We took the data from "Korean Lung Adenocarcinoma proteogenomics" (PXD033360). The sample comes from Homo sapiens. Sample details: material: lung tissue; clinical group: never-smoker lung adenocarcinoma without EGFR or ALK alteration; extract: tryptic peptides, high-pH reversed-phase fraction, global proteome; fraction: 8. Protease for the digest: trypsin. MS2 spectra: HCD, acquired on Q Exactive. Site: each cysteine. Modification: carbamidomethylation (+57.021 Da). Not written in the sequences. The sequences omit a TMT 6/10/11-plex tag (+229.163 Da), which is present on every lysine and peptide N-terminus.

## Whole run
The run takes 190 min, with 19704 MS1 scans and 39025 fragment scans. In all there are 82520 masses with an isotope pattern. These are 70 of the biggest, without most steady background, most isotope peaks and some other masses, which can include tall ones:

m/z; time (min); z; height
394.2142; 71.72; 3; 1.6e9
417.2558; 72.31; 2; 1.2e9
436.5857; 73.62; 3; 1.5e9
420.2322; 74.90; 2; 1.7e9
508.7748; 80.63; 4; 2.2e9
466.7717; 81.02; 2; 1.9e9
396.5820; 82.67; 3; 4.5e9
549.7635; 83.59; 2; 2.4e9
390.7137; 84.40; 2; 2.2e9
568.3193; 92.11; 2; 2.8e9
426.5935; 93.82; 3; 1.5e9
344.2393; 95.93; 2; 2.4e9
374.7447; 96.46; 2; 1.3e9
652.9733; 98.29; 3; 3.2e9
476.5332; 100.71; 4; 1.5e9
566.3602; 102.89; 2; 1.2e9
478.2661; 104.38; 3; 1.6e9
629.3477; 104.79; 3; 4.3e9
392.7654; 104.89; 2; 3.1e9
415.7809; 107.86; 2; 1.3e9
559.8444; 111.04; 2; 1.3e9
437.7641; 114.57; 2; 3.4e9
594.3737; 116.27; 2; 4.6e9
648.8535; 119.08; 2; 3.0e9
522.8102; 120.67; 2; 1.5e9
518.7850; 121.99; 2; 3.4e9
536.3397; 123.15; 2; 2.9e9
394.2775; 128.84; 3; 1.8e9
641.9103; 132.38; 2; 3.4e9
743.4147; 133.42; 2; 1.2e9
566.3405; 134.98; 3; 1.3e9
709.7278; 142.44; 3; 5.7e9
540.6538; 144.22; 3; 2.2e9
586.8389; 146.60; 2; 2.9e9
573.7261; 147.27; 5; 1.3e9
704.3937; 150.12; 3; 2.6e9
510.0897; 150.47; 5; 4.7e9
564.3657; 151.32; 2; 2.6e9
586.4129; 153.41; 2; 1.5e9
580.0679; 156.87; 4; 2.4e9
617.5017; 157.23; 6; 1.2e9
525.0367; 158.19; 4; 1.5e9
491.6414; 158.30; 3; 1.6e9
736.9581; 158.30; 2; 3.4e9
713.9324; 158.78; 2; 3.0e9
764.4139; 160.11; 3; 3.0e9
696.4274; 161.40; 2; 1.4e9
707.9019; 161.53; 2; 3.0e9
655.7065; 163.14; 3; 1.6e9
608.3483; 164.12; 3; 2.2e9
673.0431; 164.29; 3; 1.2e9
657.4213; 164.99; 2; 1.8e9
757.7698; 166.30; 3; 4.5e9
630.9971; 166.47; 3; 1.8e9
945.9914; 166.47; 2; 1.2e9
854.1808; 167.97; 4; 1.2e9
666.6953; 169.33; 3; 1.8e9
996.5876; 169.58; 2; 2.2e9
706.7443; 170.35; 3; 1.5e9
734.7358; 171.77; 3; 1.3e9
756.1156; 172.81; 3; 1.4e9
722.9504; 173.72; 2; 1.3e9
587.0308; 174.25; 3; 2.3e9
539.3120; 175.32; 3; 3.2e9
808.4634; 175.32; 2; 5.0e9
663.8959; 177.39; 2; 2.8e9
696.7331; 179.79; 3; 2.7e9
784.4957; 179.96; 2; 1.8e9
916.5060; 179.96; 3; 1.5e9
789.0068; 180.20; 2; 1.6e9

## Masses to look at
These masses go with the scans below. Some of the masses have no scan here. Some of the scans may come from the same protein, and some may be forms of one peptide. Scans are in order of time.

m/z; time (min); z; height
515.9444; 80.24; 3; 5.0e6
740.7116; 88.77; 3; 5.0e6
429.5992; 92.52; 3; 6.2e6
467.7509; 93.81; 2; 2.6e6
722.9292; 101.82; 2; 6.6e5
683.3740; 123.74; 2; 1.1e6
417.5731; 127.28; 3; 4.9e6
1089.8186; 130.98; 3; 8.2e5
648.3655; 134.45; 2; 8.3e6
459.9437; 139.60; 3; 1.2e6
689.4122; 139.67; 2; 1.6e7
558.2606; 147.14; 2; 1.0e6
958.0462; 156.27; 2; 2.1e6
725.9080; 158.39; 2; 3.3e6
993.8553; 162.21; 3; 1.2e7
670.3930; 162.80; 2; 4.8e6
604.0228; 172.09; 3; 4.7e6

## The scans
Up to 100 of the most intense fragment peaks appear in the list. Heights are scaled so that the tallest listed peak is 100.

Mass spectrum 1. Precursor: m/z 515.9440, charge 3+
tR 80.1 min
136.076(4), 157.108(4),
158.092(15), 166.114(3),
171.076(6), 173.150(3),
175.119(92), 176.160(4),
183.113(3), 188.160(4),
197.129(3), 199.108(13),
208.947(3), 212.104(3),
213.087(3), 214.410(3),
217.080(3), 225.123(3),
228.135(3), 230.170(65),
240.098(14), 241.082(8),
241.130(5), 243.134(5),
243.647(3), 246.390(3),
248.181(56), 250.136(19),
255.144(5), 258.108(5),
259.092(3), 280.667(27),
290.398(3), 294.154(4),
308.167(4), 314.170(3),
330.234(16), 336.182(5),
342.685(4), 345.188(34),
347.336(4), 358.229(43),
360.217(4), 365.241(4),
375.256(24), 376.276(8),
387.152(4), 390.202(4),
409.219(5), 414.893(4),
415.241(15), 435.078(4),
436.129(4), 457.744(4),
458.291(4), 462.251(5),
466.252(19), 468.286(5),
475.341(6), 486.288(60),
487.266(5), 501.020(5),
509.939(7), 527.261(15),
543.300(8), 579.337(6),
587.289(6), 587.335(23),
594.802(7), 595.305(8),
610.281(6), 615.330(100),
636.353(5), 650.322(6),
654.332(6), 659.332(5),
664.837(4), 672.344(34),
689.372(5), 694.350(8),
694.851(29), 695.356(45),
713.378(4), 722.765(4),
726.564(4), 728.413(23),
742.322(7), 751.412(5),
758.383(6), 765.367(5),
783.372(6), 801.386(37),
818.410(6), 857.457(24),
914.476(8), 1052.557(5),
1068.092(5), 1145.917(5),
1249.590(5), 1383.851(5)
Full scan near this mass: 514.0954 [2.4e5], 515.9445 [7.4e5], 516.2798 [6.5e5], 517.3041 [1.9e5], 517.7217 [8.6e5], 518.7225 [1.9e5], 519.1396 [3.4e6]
Sequences that fit:
  QQELEEQTRR, probability 99%
Identified fragments: 175.119 y1; 166.114 y2++; 280.667 y4++; 689.372 y5; 345.188 y5++; 818.410 y6; 466.252 y7++; 594.802 y9++; 358.229 b1; 486.288 b2; 615.330 b3; 728.413 b4; 857.457 b5; 157.108 y1-H2O; 158.092 y1-NH3; 415.241 y3-NH3; 543.300 y4-NH3; 672.344 y5-NH3; 336.182 y5-H2O++; 801.386 y6-NH3; 914.476 y7-NH3; 330.234 a1; 458.291 a2; 587.335 a3; 509.939 precursor-H2O+++; 225.123 EL-H2O internal; 240.098 QE-H2O internal; 241.082 EE-H2O internal; 243.134 EL internal; 258.108 QE internal; 259.092 EE internal; 387.152 EEQ internal; 230.170 whole tag; 595.305 y9++ M+1

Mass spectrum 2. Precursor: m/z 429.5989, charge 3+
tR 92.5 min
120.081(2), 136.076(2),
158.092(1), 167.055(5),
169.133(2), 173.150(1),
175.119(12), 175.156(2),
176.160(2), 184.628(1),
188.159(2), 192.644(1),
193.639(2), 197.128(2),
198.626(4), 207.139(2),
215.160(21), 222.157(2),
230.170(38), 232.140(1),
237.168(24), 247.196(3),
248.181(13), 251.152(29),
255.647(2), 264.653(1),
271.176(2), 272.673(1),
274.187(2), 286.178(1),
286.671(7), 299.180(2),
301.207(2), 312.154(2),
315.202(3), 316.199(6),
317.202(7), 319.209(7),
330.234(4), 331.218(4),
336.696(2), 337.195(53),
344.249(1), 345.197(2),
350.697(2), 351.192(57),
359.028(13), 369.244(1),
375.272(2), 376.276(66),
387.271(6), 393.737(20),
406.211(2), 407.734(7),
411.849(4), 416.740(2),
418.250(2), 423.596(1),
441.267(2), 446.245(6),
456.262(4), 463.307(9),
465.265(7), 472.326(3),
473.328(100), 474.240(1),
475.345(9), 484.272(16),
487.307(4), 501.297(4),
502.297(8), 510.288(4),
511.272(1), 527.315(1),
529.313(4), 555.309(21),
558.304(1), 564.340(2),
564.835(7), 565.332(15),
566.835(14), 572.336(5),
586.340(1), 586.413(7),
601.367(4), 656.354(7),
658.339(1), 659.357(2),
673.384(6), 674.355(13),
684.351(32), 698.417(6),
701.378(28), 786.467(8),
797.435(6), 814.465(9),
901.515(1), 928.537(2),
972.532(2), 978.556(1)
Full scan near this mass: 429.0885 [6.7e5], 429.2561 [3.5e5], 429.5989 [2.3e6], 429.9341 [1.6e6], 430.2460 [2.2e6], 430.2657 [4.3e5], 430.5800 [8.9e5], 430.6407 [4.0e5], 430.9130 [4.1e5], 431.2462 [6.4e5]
Sequences that fit:
  RDAELPK, probability 99%
Identified fragments: 376.276 y1; 473.328 y2; 237.168 y2++; 586.413 y3; 901.515 y6; 193.639 b1++; 501.297 b2; 251.152 b2++; 572.336 b3; 286.671 b3++; 701.378 b4; 351.192 b4++; 814.465 b5; 407.734 b5++; 456.262 b6++; 484.272 b2-NH3; 555.309 b3-NH3; 684.351 b4-NH3; 797.435 b5-NH3; 673.384 a4; 786.467 a5; 423.596 precursor-H2O+++; 230.170 whole tag

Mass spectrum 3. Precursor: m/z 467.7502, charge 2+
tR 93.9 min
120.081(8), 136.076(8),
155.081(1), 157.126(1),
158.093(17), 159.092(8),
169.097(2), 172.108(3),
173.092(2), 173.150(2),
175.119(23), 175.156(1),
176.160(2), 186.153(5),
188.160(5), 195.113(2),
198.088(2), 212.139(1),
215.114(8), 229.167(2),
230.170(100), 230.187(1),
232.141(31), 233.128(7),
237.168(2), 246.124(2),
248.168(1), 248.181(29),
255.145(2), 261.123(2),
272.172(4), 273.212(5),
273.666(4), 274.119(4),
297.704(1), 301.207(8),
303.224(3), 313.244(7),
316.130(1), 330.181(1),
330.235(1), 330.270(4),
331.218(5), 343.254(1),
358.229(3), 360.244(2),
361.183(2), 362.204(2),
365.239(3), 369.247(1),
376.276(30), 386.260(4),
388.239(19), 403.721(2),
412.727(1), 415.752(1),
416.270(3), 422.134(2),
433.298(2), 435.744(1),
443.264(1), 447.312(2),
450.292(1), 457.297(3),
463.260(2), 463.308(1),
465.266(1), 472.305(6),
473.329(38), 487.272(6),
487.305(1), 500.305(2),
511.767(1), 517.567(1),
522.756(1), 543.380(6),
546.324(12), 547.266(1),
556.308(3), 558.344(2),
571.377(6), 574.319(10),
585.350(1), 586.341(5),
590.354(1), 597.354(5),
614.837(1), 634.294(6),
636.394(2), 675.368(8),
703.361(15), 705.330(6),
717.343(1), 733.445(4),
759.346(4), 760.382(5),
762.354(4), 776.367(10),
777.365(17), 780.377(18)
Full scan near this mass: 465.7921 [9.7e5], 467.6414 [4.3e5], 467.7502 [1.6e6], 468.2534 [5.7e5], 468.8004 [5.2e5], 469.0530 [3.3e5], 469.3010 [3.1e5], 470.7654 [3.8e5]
Sequences that fit: not identified

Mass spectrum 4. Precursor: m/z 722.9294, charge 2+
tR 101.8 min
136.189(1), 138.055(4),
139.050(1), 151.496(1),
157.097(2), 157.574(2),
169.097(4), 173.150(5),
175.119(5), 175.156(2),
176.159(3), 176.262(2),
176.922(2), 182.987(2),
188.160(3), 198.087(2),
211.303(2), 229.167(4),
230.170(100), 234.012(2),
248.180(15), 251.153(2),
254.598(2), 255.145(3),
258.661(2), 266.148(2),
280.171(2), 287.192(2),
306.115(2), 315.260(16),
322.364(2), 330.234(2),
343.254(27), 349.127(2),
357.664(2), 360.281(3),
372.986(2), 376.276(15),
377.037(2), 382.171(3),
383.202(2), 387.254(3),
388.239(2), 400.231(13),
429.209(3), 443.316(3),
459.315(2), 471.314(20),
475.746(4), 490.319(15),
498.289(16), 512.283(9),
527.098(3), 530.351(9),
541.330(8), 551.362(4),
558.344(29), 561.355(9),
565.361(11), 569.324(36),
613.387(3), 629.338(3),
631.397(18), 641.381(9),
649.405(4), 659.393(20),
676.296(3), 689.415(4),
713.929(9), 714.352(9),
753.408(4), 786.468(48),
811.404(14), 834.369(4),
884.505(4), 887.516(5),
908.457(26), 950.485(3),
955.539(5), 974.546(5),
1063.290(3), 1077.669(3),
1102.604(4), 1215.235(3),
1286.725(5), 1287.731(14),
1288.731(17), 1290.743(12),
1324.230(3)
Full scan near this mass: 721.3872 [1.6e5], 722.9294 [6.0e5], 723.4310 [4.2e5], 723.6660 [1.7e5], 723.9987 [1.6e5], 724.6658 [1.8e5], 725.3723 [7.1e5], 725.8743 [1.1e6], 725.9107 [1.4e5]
Sequences that fit:
  LQSTPGAANK, probability 99%
Identified fragments: 376.276 y1; 490.319 y2; 561.355 y3; 689.415 y5; 786.468 y6; 887.516 y7; 974.546 y8; 1102.604 y9; 343.254 b1; 471.314 b2; 558.344 b3; 659.393 b4; 884.505 b7; 955.539 b8; 641.381 b4-H2O; 315.260 a1; 443.316 a2; 530.351 a3; 631.397 a4; 713.929 precursor-H2O++; 230.170 whole tag

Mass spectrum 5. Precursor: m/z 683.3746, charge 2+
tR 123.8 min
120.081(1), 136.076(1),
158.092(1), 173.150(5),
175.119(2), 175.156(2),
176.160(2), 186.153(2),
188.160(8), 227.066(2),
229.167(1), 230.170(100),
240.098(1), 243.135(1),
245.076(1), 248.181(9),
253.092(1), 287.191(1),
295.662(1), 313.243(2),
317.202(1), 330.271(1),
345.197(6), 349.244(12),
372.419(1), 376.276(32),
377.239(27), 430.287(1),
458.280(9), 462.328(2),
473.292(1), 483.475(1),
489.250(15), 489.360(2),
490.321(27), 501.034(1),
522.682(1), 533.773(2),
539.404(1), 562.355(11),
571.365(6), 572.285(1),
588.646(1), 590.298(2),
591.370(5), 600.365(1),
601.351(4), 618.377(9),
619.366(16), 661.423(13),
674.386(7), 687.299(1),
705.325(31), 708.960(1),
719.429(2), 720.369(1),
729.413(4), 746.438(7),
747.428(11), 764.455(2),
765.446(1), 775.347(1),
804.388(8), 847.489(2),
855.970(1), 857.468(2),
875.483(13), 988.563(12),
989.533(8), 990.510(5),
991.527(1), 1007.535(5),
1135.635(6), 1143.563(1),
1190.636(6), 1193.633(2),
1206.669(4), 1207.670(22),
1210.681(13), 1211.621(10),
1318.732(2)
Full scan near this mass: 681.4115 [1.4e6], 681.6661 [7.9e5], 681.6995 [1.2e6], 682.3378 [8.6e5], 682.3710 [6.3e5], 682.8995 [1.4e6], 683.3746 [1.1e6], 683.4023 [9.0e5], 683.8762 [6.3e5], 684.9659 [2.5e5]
Sequences that fit:
  GSDTDVWK, probability 98%
Identified fragments: 376.276 y1; 562.355 y2; 661.423 y3; 287.191 b1; 489.250 b3; 590.298 b4; 705.325 b5; 804.388 b6; 572.285 b4-H2O; 230.170 whole tag

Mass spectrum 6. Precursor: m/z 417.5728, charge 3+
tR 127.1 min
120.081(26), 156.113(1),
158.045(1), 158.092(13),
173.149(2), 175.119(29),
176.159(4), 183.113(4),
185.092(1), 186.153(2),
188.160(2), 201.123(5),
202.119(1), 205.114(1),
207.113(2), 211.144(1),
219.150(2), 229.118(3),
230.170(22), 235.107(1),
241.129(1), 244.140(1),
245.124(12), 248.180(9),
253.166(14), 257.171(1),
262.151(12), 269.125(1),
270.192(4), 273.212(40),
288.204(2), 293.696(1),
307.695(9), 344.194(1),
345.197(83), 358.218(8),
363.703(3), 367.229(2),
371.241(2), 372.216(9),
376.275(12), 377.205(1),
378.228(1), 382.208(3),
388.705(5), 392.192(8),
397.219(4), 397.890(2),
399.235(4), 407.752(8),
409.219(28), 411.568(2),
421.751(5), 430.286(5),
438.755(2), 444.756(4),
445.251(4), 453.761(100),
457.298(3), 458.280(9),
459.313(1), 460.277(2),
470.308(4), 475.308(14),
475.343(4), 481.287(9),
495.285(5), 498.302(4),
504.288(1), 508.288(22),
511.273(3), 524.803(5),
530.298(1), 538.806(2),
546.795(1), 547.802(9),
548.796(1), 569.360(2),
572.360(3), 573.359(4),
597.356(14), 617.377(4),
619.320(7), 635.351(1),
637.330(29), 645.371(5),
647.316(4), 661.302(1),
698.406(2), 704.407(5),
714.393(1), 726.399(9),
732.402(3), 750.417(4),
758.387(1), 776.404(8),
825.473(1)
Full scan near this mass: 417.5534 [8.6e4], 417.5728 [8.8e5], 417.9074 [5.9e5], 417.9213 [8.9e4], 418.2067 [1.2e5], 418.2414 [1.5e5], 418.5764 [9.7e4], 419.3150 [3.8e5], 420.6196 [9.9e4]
Sequences that fit:
  DLREVFSR, probability 99%
Identified fragments: 175.119 y1; 262.151 y2; 409.219 y3; 205.114 y3++; 508.288 y4; 637.330 y5; 397.219 y6++; 453.761 y7++; 345.197 b1; 458.280 b2; 307.695 b3++; 372.216 b4++; 421.751 b5++; 495.285 b6++; 158.092 y1-NH3; 244.140 y2-H2O; 245.124 y2-NH3; 392.192 y3-NH3; 619.320 y5-H2O; 776.404 y6-NH3; 388.705 y6-NH3++; 444.756 y7-H2O++; 445.251 y7-NH3++; 597.356 b3-NH3; 726.399 b4-NH3; 363.703 b4-NH3++; 825.473 b5-NH3; 430.286 a2; 411.568 precursor-H2O+++; 201.123 EV-CO internal; 207.113 FS-CO internal; 229.118 EV internal; 235.107 FS internal; 270.192 LR internal; 399.235 LRE internal; 498.302 LREV internal; 120.081 imm. F; 230.170 whole tag

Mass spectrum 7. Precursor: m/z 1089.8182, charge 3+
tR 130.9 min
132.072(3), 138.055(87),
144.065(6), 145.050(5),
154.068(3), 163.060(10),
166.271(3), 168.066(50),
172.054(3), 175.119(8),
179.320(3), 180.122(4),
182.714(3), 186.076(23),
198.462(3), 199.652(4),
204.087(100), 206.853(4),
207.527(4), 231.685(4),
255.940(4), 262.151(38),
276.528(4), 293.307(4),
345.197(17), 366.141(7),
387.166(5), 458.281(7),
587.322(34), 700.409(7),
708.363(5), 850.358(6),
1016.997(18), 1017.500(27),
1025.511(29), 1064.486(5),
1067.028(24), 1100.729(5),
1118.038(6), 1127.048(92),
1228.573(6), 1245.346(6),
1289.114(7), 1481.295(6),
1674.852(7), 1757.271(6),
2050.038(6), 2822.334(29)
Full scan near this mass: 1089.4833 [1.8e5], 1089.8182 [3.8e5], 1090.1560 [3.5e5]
Sequences that fit:
  DLEITN(HexNAc2Hex5)ATLQSEEDSR via the M+1 peak, probability 90%
Identified fragments: 175.119 y1; 262.151 y2; 850.358 y7; 1064.486 y9; 345.197 b1; 458.281 b2; 587.322 b3; 700.409 b4; 138.055 oxonium HexNAc fragment; 144.065 oxonium HexNAc fragment; 168.066 oxonium HexNAc-2H2O; 186.076 oxonium HexNAc-H2O; 204.087 oxonium HexNAc; 366.141 oxonium HexHexNAc; 1025.511 Y0++; 1127.048 Y1++

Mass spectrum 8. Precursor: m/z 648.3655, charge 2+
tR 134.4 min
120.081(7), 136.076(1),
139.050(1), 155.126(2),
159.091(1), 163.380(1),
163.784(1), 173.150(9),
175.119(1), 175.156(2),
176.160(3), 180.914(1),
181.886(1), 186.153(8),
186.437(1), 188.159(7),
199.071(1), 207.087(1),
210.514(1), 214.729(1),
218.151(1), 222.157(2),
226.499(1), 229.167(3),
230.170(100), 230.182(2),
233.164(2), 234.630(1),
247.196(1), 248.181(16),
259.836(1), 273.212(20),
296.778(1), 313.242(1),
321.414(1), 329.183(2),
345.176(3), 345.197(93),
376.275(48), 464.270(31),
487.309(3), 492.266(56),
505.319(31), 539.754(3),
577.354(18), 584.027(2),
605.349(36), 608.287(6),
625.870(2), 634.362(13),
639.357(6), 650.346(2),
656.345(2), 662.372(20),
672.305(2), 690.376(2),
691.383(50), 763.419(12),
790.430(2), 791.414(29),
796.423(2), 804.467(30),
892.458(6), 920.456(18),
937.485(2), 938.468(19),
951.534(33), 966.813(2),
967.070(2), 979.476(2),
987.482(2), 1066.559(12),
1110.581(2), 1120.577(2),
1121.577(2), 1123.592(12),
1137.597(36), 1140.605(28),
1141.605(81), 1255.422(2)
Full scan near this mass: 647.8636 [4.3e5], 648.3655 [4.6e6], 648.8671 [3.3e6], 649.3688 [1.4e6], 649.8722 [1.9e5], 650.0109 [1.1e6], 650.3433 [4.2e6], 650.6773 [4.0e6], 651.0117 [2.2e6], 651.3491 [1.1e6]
Sequences that fit:
  DFLGEEK, probability 99%
Identified fragments: 376.275 y1; 505.319 y2; 634.362 y3; 691.383 y4; 804.467 y5; 951.534 y6; 345.197 b1; 492.266 b2; 605.349 b3; 662.372 b4; 791.414 b5; 920.456 b6; 487.309 y2-H2O; 464.270 a2; 577.354 a3; 763.419 a5; 892.458 a6; 639.357 precursor-H2O++; 120.081 imm. F; 230.170 whole tag

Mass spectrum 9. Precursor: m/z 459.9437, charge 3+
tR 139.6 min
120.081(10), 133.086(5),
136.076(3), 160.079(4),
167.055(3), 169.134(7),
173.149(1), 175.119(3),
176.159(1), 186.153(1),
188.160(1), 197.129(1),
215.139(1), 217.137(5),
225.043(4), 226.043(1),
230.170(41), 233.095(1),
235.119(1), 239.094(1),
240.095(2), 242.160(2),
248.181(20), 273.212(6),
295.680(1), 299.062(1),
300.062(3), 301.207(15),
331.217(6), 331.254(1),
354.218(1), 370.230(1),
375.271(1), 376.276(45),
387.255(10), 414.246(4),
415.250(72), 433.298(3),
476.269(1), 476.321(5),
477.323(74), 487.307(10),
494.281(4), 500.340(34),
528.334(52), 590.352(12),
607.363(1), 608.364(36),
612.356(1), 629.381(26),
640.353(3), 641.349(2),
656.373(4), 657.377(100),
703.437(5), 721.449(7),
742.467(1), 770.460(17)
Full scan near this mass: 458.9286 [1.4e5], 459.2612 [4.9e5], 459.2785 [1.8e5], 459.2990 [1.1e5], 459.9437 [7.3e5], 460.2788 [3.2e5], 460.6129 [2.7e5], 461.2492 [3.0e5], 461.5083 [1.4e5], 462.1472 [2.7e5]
Sequences that fit:
  ANLEIMTK, probability 99%
Identified fragments: 376.276 y1; 477.323 y2; 608.364 y3; 721.449 y4; 301.207 b1; 415.250 b2; 528.334 b3; 657.377 b4; 770.460 b5; 590.352 y3-H2O; 295.680 y3-H2O++; 703.437 y4-H2O; 640.353 b4-NH3; 273.212 a1; 387.255 a2; 500.340 a3; 629.381 a4; 742.467 a5; 233.095 MT internal; 230.170 whole tag

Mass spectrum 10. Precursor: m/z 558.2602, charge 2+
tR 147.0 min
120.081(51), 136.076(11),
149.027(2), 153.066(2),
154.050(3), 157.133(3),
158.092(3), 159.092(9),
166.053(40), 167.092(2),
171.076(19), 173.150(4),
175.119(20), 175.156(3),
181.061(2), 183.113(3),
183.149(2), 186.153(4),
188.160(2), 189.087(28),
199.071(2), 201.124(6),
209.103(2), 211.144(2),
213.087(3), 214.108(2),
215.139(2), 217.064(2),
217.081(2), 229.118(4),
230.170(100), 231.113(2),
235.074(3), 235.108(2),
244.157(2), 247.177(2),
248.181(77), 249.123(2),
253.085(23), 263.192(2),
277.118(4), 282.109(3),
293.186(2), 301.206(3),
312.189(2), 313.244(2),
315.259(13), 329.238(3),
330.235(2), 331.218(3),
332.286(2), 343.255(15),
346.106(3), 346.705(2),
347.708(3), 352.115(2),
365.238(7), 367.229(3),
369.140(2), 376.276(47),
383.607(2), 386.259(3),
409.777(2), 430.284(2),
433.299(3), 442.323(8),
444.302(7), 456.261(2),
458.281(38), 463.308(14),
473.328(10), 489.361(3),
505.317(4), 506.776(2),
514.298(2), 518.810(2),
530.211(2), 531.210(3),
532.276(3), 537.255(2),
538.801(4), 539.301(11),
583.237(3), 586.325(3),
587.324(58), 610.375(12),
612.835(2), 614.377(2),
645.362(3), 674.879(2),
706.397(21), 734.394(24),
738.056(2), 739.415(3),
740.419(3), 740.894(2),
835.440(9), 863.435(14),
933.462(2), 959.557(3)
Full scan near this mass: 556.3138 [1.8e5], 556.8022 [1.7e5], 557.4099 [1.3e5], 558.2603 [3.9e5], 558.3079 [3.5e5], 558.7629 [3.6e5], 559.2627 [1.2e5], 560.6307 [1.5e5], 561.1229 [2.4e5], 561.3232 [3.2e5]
Sequences that fit:
  IDEFESM(ox), probability 99%
Identified fragments: 166.053 y1; 253.085 y2; 343.255 b1; 458.281 b2; 587.324 b3; 734.394 b4; 863.435 b5; 189.087 y2-CH4SO; 235.074 y2-H2O; 315.259 a1; 430.284 a2; 706.397 a4; 835.440 a5; 120.081 imm. F; 230.170 whole tag

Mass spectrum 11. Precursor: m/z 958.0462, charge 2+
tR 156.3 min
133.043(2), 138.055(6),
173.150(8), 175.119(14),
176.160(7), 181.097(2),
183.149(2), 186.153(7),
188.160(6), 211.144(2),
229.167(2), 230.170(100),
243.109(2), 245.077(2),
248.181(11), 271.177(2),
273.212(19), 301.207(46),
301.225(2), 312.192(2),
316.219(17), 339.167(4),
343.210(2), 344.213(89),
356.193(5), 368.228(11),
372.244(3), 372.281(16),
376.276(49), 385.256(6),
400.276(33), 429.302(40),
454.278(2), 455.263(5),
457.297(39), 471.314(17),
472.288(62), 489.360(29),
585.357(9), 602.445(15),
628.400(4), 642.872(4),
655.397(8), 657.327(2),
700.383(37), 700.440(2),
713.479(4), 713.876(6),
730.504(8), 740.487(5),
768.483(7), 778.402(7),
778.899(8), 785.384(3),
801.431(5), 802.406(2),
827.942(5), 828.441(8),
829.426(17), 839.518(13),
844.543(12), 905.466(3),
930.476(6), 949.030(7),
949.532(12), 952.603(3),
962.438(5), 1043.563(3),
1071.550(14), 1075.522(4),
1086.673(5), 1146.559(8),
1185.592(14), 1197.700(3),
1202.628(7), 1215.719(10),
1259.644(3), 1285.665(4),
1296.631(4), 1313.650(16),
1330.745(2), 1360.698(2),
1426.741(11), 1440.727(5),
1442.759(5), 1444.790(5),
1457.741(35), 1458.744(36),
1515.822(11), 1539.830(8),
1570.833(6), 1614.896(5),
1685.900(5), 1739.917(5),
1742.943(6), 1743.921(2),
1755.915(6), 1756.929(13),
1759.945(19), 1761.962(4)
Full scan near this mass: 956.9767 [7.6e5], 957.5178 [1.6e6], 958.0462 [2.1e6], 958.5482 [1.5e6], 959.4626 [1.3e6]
Sequences that fit:
  AVANDEELNQLLK, probability 99%
Identified fragments: 376.276 y1; 489.360 y2; 602.445 y3; 730.504 y4; 844.543 y5; 1086.673 y7; 1215.719 y8; 1330.745 y9; 1444.790 y10; 1515.822 y11; 1614.896 y12; 301.207 b1; 400.276 b2; 471.314 b3; 585.357 b4; 700.383 b5; 829.426 b6; 1071.550 b8; 1185.592 b9; 1313.650 b10; 1426.741 b11; 1539.830 b12; 713.479 y4-NH3; 1197.700 y8-H2O; 1296.631 b10-NH3; 273.212 a1; 372.281 a2; 801.431 a6; 1043.563 a8; 1285.665 a10; 949.532 precursor-NH3++; 356.193 LNQ internal; 230.170 whole tag

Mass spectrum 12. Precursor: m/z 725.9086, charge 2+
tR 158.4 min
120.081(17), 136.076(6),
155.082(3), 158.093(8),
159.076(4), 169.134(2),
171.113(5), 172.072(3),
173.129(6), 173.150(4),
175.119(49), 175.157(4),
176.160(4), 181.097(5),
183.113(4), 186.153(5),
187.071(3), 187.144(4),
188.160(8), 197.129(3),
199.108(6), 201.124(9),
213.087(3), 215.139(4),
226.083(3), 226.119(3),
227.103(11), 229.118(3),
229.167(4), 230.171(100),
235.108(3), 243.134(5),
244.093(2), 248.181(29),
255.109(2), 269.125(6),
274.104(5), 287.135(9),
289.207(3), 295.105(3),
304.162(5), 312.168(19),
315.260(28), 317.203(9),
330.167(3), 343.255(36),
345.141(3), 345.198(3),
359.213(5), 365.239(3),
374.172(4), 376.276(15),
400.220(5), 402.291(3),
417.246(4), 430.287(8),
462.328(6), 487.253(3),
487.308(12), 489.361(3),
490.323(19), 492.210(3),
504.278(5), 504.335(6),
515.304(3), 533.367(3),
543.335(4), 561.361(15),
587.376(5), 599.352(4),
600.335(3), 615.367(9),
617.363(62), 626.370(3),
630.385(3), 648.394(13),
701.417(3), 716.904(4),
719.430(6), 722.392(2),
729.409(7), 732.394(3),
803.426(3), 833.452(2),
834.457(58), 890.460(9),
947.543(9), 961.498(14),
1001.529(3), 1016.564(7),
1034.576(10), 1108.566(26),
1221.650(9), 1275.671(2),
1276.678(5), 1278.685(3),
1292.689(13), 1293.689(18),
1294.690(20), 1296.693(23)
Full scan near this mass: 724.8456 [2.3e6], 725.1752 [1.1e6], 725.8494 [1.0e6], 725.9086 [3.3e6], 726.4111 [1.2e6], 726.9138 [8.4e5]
Sequences that fit:
  LFASADISLER, probability 99%
Identified fragments: 175.119 y1; 304.162 y2; 417.246 y3; 504.278 y4; 617.363 y5; 732.394 y6; 803.426 y7; 890.460 y8; 961.498 y9; 1108.566 y10; 343.255 b1; 490.323 b2; 561.361 b3; 648.394 b4; 719.430 b5; 834.457 b6; 947.543 b7; 1034.576 b8; 158.093 y1-NH3; 287.135 y2-NH3; 400.220 y3-NH3; 487.253 y4-NH3; 599.352 y5-H2O; 600.335 y5-NH3; 630.385 b4-H2O; 701.417 b5-H2O; 1016.564 b8-H2O; 315.260 a1; 462.328 a2; 533.367 a3; 716.904 precursor-H2O++; 159.076 AS internal; 173.129 IS-CO internal; 183.113 IS-H2O internal; 187.071 AD internal; 201.124 IS internal; 215.139 LE-CO internal; 229.118 DI internal; 243.134 LE internal; 274.104 SAD internal; 330.167 SLE internal; 345.141 ASAD internal; 120.081 imm. F; 230.171 whole tag

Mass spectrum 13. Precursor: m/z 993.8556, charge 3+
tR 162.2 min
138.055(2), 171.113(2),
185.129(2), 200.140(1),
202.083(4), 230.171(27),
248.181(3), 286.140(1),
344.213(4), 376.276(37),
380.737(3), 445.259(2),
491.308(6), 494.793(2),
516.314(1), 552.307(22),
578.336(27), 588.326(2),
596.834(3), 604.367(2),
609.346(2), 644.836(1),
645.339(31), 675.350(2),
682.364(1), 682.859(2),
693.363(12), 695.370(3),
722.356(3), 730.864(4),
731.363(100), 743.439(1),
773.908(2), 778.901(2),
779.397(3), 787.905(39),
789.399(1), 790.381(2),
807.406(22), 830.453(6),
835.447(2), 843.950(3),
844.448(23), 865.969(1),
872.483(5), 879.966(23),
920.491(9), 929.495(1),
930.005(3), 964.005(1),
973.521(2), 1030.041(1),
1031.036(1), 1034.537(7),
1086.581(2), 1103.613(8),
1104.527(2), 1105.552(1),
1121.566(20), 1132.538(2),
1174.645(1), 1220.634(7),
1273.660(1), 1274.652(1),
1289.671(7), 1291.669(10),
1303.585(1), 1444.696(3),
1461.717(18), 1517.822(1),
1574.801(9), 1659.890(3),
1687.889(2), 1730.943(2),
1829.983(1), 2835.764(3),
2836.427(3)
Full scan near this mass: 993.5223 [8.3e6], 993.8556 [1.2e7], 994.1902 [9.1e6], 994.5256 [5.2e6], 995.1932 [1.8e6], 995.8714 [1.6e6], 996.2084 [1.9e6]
Sequences that fit:
  NFLREVDADGDLIAVSNLNDSDK via the M+1 peak, probability 99%
Identified fragments: 376.276 y1; 491.308 y2; 578.336 y3; 693.363 y4; 807.406 y5; 920.491 y6; 1034.537 y7; 1121.566 y8; 1220.634 y9; 1291.669 y10; 344.213 b1; 604.367 b3; 380.737 b4++; 445.259 b5++; 494.793 b6++; 1103.613 b7; 552.307 b7++; 1174.645 b8; 1289.671 b9; 645.339 b9++; 1461.717 b11; 731.363 b11++; 1574.801 b12; 787.905 b12++; 1687.889 b13; 844.448 b13++; 879.966 b14++; 929.495 b15++; 1030.041 b17++; 1086.581 b18++; 675.350 y4-H2O; 789.399 y5-H2O; 790.381 y5-NH3; 1273.660 y10-H2O; 1274.652 y10-NH3; 743.439 b4-NH3; 872.483 b5-NH3; 1444.696 b11-NH3; 722.356 b11-H2O++; 778.901 b12-H2O++; 779.397 b12-NH3++; 835.447 b13-H2O++; 964.005 b16-H2O++; 1659.890 a13; 171.113 AV internal; 185.129 IA internal; 202.083 SN internal; 286.140 VDA internal; 230.171 whole tag

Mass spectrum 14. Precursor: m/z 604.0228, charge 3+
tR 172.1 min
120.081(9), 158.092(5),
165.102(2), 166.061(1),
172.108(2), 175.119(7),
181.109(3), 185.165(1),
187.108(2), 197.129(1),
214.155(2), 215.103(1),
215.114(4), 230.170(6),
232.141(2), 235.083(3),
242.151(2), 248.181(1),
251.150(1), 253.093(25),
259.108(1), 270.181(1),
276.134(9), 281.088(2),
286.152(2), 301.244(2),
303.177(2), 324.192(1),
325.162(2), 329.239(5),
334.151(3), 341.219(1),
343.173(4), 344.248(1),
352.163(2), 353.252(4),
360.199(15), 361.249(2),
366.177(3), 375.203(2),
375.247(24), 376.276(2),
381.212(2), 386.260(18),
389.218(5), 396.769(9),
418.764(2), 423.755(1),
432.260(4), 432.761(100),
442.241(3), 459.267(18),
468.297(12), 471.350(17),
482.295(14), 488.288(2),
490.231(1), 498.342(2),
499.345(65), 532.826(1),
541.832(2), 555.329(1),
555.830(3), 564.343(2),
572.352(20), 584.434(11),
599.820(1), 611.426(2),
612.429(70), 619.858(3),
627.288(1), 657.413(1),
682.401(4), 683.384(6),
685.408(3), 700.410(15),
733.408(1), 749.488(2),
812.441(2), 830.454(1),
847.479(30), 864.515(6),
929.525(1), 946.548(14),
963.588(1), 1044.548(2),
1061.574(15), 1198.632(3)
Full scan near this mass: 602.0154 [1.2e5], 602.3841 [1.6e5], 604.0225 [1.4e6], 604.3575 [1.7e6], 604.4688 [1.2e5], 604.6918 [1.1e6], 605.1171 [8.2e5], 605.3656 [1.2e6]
Sequences that fit:
  VGLIHDVFQLVGAGR, probability 99%
Identified fragments: 175.119 y1; 232.141 y2; 303.177 y3; 360.199 y4; 459.267 y5; 572.352 y6; 700.410 y7; 847.479 y8; 946.548 y9; 1061.574 y10; 1198.632 y11; 599.820 y11++; 329.239 b1; 386.260 b2; 499.345 b3; 612.429 b4; 749.488 b5; 375.247 b5++; 864.515 b6; 432.761 b6++; 963.588 b7; 482.295 b7++; 555.830 b8++; 619.858 b9++; 158.092 y1-NH3; 215.114 y2-NH3; 286.152 y3-NH3; 343.173 y4-NH3; 442.241 y5-NH3; 555.329 y6-NH3; 683.384 y7-NH3; 830.454 y8-NH3; 929.525 y9-NH3; 1044.548 y10-NH3; 423.755 b6-H2O++; 301.244 a1; 471.350 a3; 584.434 a4; 187.108 DV-CO internal; 214.155 QL-CO internal; 215.103 DV internal; 242.151 QL internal; 251.150 IH internal; 253.093 HD internal; 270.181 LVG internal; 276.134 FQ internal; 341.219 QLV internal; 352.163 HDV internal; 366.177 IHD internal; 375.203 VFQ internal; 389.218 FQL internal; 488.288 VFQL internal; 490.231 DVFQ internal; 120.081 imm. F; 230.170 whole tag

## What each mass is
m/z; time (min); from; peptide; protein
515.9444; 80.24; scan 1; QQELEEQTRR; MSN
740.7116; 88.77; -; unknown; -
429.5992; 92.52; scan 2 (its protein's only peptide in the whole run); RDAELPK; PNKP (rests on one peptide)
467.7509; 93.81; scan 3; unknown; -
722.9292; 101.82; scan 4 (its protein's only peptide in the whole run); LQSTPGAANK; DCP1B (rests on one peptide)
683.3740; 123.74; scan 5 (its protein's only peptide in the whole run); GSDTDVWK; POMT1 (rests on one peptide)
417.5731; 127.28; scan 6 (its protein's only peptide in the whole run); DLREVFSR; TRA2A (rests on one peptide)
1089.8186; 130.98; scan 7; DLEITN(HexNAc2Hex5)ATLQSEEDSR via the M+1 peak; ERAP2
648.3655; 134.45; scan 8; DFLGEEK; ERAP2
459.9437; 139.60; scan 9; ANLEIMTK; HLA-DRA
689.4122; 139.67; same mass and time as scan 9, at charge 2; ANLEIMTK; HLA-DRA
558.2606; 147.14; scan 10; IDEFESM(ox); MSN (or a close relative)
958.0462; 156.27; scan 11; AVANDEELNQLLK; MACROH2A1 (or a close relative)
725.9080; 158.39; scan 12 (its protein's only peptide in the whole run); LFASADISLER; GSDME (rests on one peptide)
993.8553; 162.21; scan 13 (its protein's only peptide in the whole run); NFLREVDADGDLIAVSNLNDSDK via the M+1 peak; GSDME (rests on one peptide)
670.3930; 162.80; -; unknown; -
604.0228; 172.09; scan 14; VGLIHDVFQLVGAGR; ERAP2

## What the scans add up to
- Scans 1 and 10: 2 peptides of Moesin (MSN, P26038). These scans cover residues 362-371 and 571-577 of its 577 residues. 1 of the peptides could also come from a close relative.
- Scans 7, 8 and 14: 3 peptides of Endoplasmic reticulum aminopeptidase 2 (ERAP2, Q6P179). These scans cover residues 114-129, 467-473 and 660-674 of its 960 residues.
- Scans 12 and 13: 2 peptides of Gasdermin-E (GSDME, O60443). These scans cover residues 8-30 and 451-461 of its 496 residues.